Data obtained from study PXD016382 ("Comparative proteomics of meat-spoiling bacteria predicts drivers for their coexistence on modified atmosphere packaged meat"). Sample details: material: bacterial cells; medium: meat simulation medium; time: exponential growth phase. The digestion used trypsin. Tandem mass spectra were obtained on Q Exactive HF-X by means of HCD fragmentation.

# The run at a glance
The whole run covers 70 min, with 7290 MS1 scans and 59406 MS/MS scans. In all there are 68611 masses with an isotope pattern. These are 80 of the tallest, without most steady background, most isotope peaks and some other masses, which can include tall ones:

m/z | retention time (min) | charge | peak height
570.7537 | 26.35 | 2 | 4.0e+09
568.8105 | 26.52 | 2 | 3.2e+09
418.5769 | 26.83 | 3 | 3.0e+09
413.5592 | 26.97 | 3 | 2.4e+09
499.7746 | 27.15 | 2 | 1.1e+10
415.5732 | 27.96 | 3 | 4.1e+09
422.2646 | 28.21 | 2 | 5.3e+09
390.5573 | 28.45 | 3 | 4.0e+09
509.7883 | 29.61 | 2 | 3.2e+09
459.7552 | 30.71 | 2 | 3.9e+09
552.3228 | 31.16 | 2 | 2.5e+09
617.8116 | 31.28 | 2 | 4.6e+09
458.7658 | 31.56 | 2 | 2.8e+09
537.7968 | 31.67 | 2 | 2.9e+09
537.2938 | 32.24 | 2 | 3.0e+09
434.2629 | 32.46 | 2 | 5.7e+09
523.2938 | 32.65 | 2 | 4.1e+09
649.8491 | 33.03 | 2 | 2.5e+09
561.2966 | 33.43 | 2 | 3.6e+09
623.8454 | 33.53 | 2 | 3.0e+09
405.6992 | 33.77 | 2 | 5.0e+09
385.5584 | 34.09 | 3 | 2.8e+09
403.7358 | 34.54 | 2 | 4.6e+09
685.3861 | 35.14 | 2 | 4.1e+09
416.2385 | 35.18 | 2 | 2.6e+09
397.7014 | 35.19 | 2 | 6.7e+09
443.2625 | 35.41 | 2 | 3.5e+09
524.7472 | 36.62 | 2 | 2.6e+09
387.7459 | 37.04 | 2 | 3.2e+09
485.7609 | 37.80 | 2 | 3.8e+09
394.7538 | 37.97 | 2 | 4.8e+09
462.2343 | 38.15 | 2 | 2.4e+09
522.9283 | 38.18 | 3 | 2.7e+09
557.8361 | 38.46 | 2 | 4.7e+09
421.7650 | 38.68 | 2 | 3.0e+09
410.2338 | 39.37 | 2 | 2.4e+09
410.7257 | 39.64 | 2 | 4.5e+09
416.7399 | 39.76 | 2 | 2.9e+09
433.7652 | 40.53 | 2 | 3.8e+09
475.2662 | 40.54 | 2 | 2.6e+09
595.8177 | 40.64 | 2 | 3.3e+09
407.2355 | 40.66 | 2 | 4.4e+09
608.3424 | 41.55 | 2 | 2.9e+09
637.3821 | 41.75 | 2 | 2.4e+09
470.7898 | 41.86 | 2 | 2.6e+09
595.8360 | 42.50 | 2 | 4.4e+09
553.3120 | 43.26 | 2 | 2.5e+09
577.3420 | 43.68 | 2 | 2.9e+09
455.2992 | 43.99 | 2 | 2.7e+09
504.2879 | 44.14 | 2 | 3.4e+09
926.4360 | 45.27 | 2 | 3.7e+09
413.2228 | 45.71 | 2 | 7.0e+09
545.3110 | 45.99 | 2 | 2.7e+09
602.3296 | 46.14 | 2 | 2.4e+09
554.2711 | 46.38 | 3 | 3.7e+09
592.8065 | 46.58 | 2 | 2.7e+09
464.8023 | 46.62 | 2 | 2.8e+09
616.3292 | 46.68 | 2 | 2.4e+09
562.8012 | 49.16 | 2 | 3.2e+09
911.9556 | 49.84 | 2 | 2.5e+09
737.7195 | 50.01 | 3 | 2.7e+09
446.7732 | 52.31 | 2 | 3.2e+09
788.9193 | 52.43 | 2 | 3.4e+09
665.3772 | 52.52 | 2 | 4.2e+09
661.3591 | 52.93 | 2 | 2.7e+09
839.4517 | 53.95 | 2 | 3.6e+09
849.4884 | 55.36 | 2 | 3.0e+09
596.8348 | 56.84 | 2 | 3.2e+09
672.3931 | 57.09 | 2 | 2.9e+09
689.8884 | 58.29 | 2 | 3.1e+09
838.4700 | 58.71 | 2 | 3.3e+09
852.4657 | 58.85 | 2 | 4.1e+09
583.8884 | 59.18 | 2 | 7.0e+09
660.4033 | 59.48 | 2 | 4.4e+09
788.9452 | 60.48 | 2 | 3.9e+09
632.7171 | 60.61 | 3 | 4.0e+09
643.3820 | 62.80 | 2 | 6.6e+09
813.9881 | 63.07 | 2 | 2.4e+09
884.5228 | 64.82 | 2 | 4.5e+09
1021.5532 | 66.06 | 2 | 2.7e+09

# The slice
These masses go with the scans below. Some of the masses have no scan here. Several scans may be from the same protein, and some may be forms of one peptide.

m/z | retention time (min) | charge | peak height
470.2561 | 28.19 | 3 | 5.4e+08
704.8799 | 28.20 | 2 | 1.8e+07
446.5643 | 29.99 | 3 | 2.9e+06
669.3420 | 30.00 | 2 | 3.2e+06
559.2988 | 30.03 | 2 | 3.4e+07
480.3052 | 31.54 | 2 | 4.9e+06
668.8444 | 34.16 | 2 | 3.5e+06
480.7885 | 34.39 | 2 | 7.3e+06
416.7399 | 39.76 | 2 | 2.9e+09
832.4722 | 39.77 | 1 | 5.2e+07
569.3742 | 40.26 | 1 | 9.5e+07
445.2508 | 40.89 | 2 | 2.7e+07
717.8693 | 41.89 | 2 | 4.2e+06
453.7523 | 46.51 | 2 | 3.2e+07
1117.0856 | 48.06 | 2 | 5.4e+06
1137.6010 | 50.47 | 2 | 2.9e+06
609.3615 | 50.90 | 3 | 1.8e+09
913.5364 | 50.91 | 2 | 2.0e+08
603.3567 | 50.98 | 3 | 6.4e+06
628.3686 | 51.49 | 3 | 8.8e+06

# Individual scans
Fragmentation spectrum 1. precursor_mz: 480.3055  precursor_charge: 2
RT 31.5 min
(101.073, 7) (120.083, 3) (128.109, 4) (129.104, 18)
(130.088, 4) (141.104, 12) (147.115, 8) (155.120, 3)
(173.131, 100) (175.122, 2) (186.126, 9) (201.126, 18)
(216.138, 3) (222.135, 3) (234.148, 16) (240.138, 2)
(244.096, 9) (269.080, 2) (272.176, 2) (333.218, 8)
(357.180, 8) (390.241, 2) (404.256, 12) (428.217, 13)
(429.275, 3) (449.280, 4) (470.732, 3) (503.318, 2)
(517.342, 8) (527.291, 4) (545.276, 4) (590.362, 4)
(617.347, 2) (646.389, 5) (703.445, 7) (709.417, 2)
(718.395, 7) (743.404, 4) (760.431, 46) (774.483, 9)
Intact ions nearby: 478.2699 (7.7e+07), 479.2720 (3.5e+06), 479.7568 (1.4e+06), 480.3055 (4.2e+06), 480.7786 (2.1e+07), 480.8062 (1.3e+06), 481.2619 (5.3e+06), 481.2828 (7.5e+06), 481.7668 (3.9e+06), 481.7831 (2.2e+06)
Ranking:
- [Carbamidomethyl]-KAISLGVSK - very likely, 85%
- K[Carbamidomethyl]AISLGVSK - long shot, 5%
Too few site-determining ions to place the modification firmly.
What each peak is, assuming the first:
147.115: y_1
234.148: y_2
333.218: y_3
390.241: y_4
590.362: y_6
703.445: y_7
774.483: y_8
186.126: b_1
129.104: y_1-H2O
130.088: y_1-NH3
216.138: y_2-H2O
240.138: b_2-NH3

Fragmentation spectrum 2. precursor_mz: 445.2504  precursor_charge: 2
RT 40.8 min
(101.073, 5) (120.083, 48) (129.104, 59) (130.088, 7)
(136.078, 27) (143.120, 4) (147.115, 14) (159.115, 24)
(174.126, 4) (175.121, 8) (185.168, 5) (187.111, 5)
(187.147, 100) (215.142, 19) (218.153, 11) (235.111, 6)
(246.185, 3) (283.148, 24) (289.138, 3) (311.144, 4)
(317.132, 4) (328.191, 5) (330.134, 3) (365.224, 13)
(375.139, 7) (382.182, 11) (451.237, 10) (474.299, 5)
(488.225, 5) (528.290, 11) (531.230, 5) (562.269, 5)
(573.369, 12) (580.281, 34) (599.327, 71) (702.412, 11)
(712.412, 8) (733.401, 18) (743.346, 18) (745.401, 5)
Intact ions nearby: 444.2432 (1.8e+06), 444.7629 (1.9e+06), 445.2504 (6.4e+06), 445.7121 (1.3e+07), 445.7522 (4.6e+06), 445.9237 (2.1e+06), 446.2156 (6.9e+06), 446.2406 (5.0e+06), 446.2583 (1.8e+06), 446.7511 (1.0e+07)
Ranking:
- [Carbamidomethyl]-VC[Carbamidomethyl]VDLVK - likely, 75%
- something else - long shot, 25%
What each peak is:
147.115: y_1
246.185: y_2
474.299: y_4
573.369: y_5
733.401: y_6
317.132: b_2
531.230: b_4
130.088: y_1-NH3
129.104: a_1
289.138: a_2
328.191: internal VDL
375.139: internal C[Carbamidomethyl]VD
488.225: internal C[Carbamidomethyl]VDL

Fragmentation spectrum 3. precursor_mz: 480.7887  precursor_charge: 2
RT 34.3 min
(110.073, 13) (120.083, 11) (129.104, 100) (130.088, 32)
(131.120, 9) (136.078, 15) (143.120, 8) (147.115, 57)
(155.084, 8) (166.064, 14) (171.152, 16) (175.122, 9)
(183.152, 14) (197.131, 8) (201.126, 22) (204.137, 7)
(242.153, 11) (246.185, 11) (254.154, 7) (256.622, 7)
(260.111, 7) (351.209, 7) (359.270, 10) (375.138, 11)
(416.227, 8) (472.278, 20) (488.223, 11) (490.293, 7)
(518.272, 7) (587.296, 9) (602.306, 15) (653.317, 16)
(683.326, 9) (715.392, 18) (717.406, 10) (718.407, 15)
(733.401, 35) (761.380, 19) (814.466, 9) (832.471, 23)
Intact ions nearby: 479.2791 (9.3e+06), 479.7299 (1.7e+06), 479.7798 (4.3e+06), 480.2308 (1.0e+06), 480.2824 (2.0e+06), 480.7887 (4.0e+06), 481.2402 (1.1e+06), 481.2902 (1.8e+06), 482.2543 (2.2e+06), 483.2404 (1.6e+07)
Ranking:
- KVC[Carbamidomethyl]VDLVK - near certain, 99%
What each peak is:
147.115: y_1
246.185: y_2
359.270: y_3
733.401: y_6
832.471: y_7
602.306: b_5
715.392: b_6
814.466: b_7
129.104: y_1-H2O
130.088: y_1-NH3
472.278: p-NH3²⁺
375.138: internal C[Carbamidomethyl]VD
488.223: internal C[Carbamidomethyl]VDL

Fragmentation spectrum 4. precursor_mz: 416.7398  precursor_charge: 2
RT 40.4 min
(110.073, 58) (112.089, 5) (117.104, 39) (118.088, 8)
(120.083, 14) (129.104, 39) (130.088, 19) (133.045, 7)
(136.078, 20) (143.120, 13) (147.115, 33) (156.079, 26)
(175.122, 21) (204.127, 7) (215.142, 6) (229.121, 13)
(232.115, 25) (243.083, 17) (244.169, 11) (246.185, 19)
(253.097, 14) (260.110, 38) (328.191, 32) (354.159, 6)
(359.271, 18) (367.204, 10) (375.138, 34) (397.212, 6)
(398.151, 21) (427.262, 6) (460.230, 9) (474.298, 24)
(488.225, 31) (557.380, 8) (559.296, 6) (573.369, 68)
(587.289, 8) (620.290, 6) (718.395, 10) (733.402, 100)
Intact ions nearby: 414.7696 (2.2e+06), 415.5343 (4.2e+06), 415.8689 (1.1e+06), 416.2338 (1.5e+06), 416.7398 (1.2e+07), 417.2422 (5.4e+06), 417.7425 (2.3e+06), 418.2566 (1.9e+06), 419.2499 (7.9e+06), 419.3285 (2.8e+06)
Compared with scan 3, the neutral mass is about 128.10 Da lighter. Shared peaks include scan 3's y_1, y_2, y_3 and y_6. Shifted by that mass: scan 3's b_6 to 587.289 (b_5 here).
Ranking:
- VC[Carbamidomethyl]VDLVK - near certain, 99%
What each peak is:
147.115: y_1
246.185: y_2
359.271: y_3
474.298: y_4
573.369: y_5
733.402: y_6
367.204: y_6²⁺
260.110: b_2
587.289: b_5
129.104: y_1-H2O
130.088: y_1-NH3
232.115: a_2
559.296: a_5
229.121: internal DL
328.191: internal VDL
375.138: internal C[Carbamidomethyl]VD
427.262: internal VDLV
488.225: internal C[Carbamidomethyl]VDL
133.045: immonium C(cam)

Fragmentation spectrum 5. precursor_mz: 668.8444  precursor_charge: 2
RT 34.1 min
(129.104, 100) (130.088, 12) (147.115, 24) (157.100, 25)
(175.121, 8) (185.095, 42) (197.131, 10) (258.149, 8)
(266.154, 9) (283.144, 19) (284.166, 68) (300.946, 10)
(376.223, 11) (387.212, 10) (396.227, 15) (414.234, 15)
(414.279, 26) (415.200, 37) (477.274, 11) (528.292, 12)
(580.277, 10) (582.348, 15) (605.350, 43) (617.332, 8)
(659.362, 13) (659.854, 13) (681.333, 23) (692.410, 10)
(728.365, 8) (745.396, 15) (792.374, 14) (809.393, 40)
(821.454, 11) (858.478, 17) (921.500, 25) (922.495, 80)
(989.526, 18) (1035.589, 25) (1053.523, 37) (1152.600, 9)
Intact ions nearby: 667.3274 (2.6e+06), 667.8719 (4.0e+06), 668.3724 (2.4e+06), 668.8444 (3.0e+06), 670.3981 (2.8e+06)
Ranking:
- SPVMIQTSM[Oxidation]GAAK - near certain, 99%
What each peak is:
147.115: y_1
681.333: y_7
809.393: y_8
1053.523: y_10
1152.600: y_11
185.095: b_2
284.166: b_3
528.292: b_5
129.104: y_1-H2O
130.088: y_1-NH3
617.332: y_7-CH4SO
745.396: y_8-CH4SO
792.374: y_8-NH3
858.478: y_9-CH4SO
989.526: y_10-CH4SO
266.154: b_3-H2O
157.100: a_2

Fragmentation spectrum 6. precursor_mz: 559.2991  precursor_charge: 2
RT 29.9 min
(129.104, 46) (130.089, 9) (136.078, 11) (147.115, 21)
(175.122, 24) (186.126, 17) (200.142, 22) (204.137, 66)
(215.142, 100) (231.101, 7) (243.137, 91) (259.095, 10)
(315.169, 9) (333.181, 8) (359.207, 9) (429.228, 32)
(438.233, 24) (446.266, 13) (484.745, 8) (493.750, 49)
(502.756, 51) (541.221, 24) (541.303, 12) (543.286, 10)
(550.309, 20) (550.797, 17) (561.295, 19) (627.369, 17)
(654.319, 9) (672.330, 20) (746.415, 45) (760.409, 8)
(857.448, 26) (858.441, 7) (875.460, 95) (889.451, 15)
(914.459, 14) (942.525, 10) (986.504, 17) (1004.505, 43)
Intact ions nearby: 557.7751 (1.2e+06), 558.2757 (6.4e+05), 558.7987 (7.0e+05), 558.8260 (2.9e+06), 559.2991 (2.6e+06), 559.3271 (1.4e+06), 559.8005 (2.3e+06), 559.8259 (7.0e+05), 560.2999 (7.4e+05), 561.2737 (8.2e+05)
Ranking:
- IEEGKDLEGK - near certain, 99%
What each peak is:
147.115: y_1
204.137: y_2
333.181: y_3
446.266: y_4
561.295: y_5
746.415: y_7
875.460: y_8
438.233: y_8²⁺
1004.505: y_9
502.756: y_9²⁺
243.137: b_2
672.330: b_6
914.459: b_8
129.104: y_1-H2O
130.089: y_1-NH3
186.126: y_2-H2O
315.169: y_3-H2O
543.286: y_5-H2O
857.448: y_8-H2O
429.228: y_8-H2O²⁺
493.750: y_9-H2O²⁺
654.319: b_6-H2O
215.142: a_2
231.101: internal EE-CO
259.095: internal EE

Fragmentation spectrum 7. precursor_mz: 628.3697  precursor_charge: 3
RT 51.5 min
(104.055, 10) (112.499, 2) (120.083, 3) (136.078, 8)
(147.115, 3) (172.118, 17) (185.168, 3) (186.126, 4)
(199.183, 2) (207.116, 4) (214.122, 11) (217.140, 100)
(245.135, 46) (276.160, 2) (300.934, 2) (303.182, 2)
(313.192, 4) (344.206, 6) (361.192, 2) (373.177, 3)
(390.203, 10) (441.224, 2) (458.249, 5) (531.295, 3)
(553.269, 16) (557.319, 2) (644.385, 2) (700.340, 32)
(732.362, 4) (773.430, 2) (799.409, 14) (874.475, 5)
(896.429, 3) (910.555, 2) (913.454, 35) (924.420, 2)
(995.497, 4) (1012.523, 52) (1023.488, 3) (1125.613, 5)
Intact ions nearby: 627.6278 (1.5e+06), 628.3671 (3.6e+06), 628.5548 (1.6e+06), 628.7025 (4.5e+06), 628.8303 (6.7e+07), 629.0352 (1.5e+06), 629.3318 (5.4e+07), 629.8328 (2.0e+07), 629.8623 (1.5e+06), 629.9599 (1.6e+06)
Ranking:
- [Carbamidomethyl]-KLLAPGTTAVTELVEQR - long shot, 30%
- K[Carbamidomethyl]LLAPGTTAVTELVEQR - long shot, 10%
- something else - toss-up, 60%
Too few site-determining ions to place the modification firmly.
What each peak is, assuming the first:
303.182: y_2
531.295: y_4
644.385: y_5
773.430: y_6
874.475: y_7
186.126: b_1
910.555: b_9

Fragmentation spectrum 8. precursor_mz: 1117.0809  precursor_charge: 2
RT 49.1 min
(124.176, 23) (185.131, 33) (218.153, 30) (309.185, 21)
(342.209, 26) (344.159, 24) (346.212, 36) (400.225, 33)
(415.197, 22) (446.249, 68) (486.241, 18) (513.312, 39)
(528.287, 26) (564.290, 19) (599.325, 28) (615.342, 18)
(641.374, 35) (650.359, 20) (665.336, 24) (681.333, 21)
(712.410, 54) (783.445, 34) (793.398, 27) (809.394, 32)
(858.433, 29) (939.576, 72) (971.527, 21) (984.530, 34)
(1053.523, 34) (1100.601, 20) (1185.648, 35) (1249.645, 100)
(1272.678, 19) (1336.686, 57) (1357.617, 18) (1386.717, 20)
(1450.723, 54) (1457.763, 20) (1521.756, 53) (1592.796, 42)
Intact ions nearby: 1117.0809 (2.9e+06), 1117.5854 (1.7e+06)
Ranking:
- AILSGAQAANSPVM[Oxidation]IQTSMGAAK - very likely, 95%
What each peak is:
218.153: y_2
346.212: y_4
564.290: y_6
665.336: y_7
793.398: y_8
1053.523: y_10
1249.645: y_12
1336.686: y_13
1450.723: y_14
1521.756: y_15
1592.796: y_16
185.131: b_2
513.312: b_6
641.374: b_7
712.410: b_8
783.445: b_9
984.530: b_11
1185.648: y_12-CH4SO
1272.678: y_13-CH4SO
1386.717: y_14-CH4SO
1457.763: y_15-CH4SO
344.159: internal SGAQ

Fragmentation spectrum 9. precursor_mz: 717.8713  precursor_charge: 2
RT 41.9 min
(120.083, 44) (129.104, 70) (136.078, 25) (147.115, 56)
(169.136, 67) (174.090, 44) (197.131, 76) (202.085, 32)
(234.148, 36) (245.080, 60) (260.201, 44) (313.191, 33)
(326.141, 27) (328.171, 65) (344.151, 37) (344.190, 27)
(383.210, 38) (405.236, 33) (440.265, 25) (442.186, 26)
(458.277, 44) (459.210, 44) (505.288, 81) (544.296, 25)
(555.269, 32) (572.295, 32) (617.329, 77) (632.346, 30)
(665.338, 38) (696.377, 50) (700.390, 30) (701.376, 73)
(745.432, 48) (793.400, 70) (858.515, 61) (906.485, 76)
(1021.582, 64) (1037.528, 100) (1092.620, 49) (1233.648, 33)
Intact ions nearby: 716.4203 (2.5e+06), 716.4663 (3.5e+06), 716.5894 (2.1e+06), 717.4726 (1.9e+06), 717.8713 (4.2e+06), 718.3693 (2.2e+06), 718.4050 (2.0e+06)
Ranking:
- NSPVMIQTSMGAAK - very likely, 90%
What each peak is:
147.115: y_1
665.338: y_7
793.400: y_8
906.485: y_9
1037.528: y_10
1233.648: y_12
617.329: y_12²⁺
202.085: b_2
129.104: y_1-H2O
174.090: a_2

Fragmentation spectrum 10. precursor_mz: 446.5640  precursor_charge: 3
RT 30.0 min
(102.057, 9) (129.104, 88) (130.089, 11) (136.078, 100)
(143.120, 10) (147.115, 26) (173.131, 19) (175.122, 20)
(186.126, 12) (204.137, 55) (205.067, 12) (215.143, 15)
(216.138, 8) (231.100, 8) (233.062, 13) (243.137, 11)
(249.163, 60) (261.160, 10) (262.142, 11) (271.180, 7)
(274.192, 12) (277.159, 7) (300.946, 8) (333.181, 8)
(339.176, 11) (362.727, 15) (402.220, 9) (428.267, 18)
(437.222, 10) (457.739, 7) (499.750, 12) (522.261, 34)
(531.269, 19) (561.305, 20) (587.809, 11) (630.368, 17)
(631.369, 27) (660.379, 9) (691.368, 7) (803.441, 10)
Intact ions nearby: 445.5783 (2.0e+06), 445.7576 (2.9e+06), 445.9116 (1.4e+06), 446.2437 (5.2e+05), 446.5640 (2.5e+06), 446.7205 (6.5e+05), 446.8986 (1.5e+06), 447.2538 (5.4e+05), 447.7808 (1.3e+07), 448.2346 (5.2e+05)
Compared with scan 6, the neutral mass is about 220.09 Da heavier. The peaks in common include that scan's y_1, y_2 and y_3.
Ranking:
- YIEEGK[Carbamidomethyl]DLEGK - likely, 70%
- something else - long shot, 30%
What each peak is:
147.115: y_1
204.137: y_2
333.181: y_3
803.441: y_7
402.220: y_7²⁺
531.269: y_9²⁺
587.809: y_10²⁺
277.159: b_2
129.104: y_1-H2O
130.089: y_1-NH3
186.126: y_2-H2O
457.739: y_8-H2O²⁺
522.261: y_9-H2O²⁺
249.163: a_2
215.143: internal IE-CO
243.137: internal IE
102.057: immonium E
136.078: immonium Y

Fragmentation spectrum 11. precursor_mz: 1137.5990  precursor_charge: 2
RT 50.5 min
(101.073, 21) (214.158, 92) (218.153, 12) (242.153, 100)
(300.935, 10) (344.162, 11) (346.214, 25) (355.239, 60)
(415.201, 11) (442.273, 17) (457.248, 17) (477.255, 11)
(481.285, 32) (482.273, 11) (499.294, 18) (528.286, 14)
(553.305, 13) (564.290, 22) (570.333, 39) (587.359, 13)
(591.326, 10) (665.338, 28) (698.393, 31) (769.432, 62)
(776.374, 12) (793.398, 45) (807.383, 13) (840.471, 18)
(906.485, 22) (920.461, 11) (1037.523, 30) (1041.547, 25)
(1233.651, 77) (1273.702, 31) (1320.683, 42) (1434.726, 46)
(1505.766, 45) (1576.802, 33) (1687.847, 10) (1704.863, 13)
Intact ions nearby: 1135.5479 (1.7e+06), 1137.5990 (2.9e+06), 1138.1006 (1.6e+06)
Against scan 8, the neutral mass is about 41.04 Da heavier. Shared peaks include scan 8's y_2, y_4, y_6, y_7 and y_8.
Ranking:
- [Carbamidomethyl]-AILSGAQAANSPVMIQTSMGAAK - likely, 75%
- something else - long shot, 25%
What each peak is:
218.153: y_2
346.214: y_4
477.255: y_5
564.290: y_6
665.338: y_7
793.398: y_8
906.485: y_9
1037.523: y_10
1233.651: y_12
1320.683: y_13
1434.726: y_14
1505.766: y_15
1576.802: y_16
1704.863: y_17
242.153: b_2
355.239: b_3
442.273: b_4
499.294: b_5
570.333: b_6
698.393: b_7
769.432: b_8
840.471: b_9
1041.547: b_11
776.374: y_8-NH3
1687.847: y_17-NH3
481.285: b_5-H2O
101.073: a_1
214.158: a_2
344.162: internal SGAQ

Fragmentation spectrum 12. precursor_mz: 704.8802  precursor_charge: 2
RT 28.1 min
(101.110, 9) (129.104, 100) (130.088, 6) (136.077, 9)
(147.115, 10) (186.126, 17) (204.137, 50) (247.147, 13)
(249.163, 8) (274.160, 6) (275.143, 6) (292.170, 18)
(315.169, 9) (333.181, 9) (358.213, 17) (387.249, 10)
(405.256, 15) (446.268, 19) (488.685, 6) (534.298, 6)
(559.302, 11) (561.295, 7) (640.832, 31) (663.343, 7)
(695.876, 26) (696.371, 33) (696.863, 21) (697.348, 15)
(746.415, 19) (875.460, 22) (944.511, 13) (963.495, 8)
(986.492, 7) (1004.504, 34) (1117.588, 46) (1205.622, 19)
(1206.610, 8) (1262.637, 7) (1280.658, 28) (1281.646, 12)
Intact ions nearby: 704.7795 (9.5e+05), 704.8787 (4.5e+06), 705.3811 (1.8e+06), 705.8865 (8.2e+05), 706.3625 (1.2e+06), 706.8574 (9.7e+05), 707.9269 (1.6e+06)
Compared with scan 6, the neutral mass is about 291.16 Da heavier. Shared peaks include that scan's y_1, y_2, y_3, y_4, y_5, y_7, y_8 and y_9. Shifted by that mass: scan 6's b_2 to 534.298 (b_4 here), b_6 to 963.495 (b_8 here), b_8 to 1205.622 (b_10 here).
Ranking:
- KYIEEGKDLEGK - near certain, 99%
What each peak is:
147.115: y_1
204.137: y_2
333.181: y_3
446.268: y_4
561.295: y_5
746.415: y_7
875.460: y_8
1004.504: y_9
1117.588: y_10
559.302: y_10²⁺
1280.658: y_11
640.832: y_11²⁺
292.170: b_2
405.256: b_3
534.298: b_4
663.343: b_5
963.495: b_8
1205.622: b_10
1262.637: b_11
129.104: y_1-H2O
130.088: y_1-NH3
186.126: y_2-H2O
315.169: y_3-H2O
986.492: y_9-H2O
274.160: b_2-H2O
275.143: b_2-NH3
387.249: b_3-H2O
101.110: a_1
695.876: p-H2O²⁺
696.371: p-NH3²⁺
136.077: immonium Y

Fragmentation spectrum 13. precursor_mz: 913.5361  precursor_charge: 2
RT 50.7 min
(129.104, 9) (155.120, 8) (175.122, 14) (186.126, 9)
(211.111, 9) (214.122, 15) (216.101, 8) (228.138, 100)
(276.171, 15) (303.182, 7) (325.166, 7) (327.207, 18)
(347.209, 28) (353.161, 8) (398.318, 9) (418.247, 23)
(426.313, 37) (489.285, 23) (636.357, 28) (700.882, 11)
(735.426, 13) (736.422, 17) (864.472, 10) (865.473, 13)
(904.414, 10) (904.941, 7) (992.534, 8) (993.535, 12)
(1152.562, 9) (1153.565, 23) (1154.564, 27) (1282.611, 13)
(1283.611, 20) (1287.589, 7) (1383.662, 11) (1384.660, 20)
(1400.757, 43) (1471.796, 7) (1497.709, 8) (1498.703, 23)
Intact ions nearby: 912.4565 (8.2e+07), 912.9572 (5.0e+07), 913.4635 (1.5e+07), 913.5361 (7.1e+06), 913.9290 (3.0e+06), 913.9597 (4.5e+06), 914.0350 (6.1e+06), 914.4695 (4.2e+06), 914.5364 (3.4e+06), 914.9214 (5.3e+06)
Ranking:
- KLLAPGTTAVTELVEQR - very likely, 90%
What each peak is:
175.122: y_1
303.182: y_2
1400.757: y_13
700.882: y_13²⁺
1471.796: y_14
426.313: b_4
398.318: a_4
Another precursor seems to contribute: INVNTEC[Carbamidomethyl]QEVFAAATR [z=2] - b_2 228.138, y_2 276.171, b_3 327.207, y_3 347.209, y_4 418.247, y_5 489.285, y_6 636.357, y_7 735.426, y_8 864.472, y_9 992.534, y_10 1152.562

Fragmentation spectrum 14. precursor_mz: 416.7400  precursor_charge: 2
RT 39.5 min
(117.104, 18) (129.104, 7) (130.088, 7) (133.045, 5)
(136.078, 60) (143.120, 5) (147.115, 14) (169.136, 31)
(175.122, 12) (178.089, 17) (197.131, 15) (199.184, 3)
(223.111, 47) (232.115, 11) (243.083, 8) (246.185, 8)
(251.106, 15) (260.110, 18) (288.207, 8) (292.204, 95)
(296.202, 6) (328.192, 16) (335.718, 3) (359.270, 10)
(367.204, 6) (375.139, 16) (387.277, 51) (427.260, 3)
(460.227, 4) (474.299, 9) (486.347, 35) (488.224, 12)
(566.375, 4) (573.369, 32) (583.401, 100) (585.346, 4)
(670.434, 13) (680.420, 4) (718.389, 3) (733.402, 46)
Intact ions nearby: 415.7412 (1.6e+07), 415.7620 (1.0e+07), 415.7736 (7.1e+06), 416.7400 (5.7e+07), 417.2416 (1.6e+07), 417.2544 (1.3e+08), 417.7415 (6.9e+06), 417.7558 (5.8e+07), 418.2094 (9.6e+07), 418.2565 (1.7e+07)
Same precursor as scan 4. Recurring here: scan 4's b_2, y_1, y_2, y_3, y_4, y_5, y_6 and y_6²⁺.
Ranking:
- VC[Carbamidomethyl]VDLVK - near certain, 99%
What each peak is:
147.115: y_1
246.185: y_2
359.270: y_3
474.299: y_4
573.369: y_5
733.402: y_6
367.204: y_6²⁺
260.110: b_2
129.104: y_1-H2O
130.088: y_1-NH3
232.115: a_2
328.192: internal VDL
375.139: internal C[Carbamidomethyl]VD
427.260: internal VDLV
488.224: internal C[Carbamidomethyl]VDL
133.045: immonium C(cam)
Another precursor seems to contribute: YSPVVLR [z=2] - y_1 175.122, b_2 251.106, y_2 288.207, y_3 387.277, y_4 486.347, y_5 583.401, y_6 670.434

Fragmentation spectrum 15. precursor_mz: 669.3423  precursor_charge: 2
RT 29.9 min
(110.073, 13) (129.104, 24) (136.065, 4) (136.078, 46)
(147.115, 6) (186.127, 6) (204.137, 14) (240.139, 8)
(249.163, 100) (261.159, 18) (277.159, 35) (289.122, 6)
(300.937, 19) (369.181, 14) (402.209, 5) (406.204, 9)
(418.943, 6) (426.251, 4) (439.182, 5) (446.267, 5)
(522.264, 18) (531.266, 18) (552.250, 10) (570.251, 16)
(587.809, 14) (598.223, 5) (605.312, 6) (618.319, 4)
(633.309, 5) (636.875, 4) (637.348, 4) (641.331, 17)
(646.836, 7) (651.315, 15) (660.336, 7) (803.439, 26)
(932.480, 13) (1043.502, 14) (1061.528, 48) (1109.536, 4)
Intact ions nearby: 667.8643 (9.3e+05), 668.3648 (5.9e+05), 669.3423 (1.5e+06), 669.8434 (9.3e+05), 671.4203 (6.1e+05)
Against scan 12, the neutral mass is about 71.08 Da lighter. Shared peaks include that scan's y_1, y_2 and y_4.
Ranking:
- YIEEGKD[Carbamidomethyl]LEGK - likely, 65%
- YIEEGK[Carbamidomethyl]DLEGK - long shot, 10%
- something else - long shot, 25%
Too few site-determining ions to place the modification firmly.
What each peak is, assuming the first:
147.115: y_1
204.137: y_2
446.267: y_4
618.319: y_5
803.439: y_7
932.480: y_8
1061.528: y_9
531.266: y_9²⁺
587.809: y_10²⁺
277.159: b_2
406.204: b_3
129.104: y_1-H2O
186.127: y_2-H2O
522.264: y_9-H2O²⁺
249.163: a_2
660.336: p-H2O²⁺
136.078: immonium Y

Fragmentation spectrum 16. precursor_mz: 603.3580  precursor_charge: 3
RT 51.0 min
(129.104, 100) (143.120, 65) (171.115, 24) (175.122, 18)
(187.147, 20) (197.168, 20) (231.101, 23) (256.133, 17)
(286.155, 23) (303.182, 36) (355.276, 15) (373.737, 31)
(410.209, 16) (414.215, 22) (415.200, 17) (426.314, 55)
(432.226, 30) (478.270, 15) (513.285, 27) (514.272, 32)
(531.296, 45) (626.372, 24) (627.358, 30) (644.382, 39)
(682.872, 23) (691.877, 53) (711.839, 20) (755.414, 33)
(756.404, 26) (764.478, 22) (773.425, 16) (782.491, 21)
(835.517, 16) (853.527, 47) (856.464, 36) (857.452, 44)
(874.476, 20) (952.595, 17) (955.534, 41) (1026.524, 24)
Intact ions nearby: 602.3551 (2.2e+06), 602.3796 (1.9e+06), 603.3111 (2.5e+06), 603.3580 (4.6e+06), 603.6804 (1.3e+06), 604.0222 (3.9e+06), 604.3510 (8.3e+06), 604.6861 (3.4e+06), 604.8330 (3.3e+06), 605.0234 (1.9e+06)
Compared with scan 13, the neutral mass is about 18.01 Da lighter. Shared peaks include that scan's b_4, y_1 and y_2. Moved by the same mass, divided by the ion's charge: that scan's y_13²⁺ to 691.877.
Ranking:
- KLLAPGTTAVT[Dehydrated]ELVEQR - very likely, 85%
- KLLAPGTTAVTE[Dehydrated]LVEQR - long shot, 5%
Too few site-determining ions to place the modification firmly.
What each peak is, assuming the first:
175.122: y_1
303.182: y_2
432.226: y_3
531.296: y_4
644.382: y_5
773.425: y_6
856.464: y_7
955.534: y_8
478.270: y_8²⁺
691.877: y_13²⁺
355.276: b_3
426.314: b_4
782.491: b_8
853.527: b_9
952.595: b_10
286.155: y_2-NH3
414.215: y_3-H2O
415.200: y_3-NH3
513.285: y_4-H2O
514.272: y_4-NH3
626.372: y_5-H2O
627.358: y_5-NH3
755.414: y_6-H2O
756.404: y_6-NH3
682.872: y_13-H2O²⁺
764.478: b_8-H2O
835.517: b_9-H2O
143.120: internal AV-CO
171.115: internal AV
256.133: internal PGT

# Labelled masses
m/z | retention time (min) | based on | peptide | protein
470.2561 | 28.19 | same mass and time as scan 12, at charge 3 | KYIEEGKDLEGK | fba
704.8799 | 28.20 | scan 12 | KYIEEGKDLEGK | fba
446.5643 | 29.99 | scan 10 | YIEEGK[Carbamidomethyl]DLEGK (uncertain) | fba, if the peptide is right
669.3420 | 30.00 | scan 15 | YIEEGKD[Carbamidomethyl]LEGK (uncertain) | fba, if the peptide is right
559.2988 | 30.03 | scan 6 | IEEGKDLEGK | fba
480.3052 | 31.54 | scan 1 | [Carbamidomethyl]-KAISLGVSK (site uncertain) | fba
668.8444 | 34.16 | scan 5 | SPVMIQTSM[Oxidation]GAAK | fba
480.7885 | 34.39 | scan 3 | KVC[Carbamidomethyl]VDLVK | fba
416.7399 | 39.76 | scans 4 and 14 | VC[Carbamidomethyl]VDLVK | fba
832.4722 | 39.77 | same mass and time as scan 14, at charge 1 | VC[Carbamidomethyl]VDLVK | fba
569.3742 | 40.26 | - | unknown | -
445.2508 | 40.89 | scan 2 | [Carbamidomethyl]-VC[Carbamidomethyl]VDLVK (uncertain) | fba, if the peptide is right
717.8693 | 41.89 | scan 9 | NSPVMIQTSMGAAK | fba
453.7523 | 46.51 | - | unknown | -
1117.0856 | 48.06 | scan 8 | AILSGAQAANSPVM[Oxidation]IQTSMGAAK | fba
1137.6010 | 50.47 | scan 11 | [Carbamidomethyl]-AILSGAQAANSPVMIQTSMGAAK (uncertain) | fba, if the peptide is right
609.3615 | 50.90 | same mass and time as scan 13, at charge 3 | KLLAPGTTAVTELVEQR | fba
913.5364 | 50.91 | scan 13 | KLLAPGTTAVTELVEQR | fba
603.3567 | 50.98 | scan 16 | KLLAPGTTAVT[Dehydrated]ELVEQR (site uncertain) | fba
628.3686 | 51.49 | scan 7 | [Carbamidomethyl]-KLLAPGTTAVTELVEQR (only a guess) | fba, if the peptide is right

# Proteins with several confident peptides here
- Scans 1, 3, 4, 5, 6, 8, 9, 12, 13, 14 and 16: 9 peptides of Fructose-1,6-bisphosphate aldolase, class II (fba, A0A1D2LKQ5). These scans cover residues 33-55, 61-68, 220-228, 245-256 and 262-278 of its 288 residues. Scans 2, 7, 10, 11 and 15 may belong here too.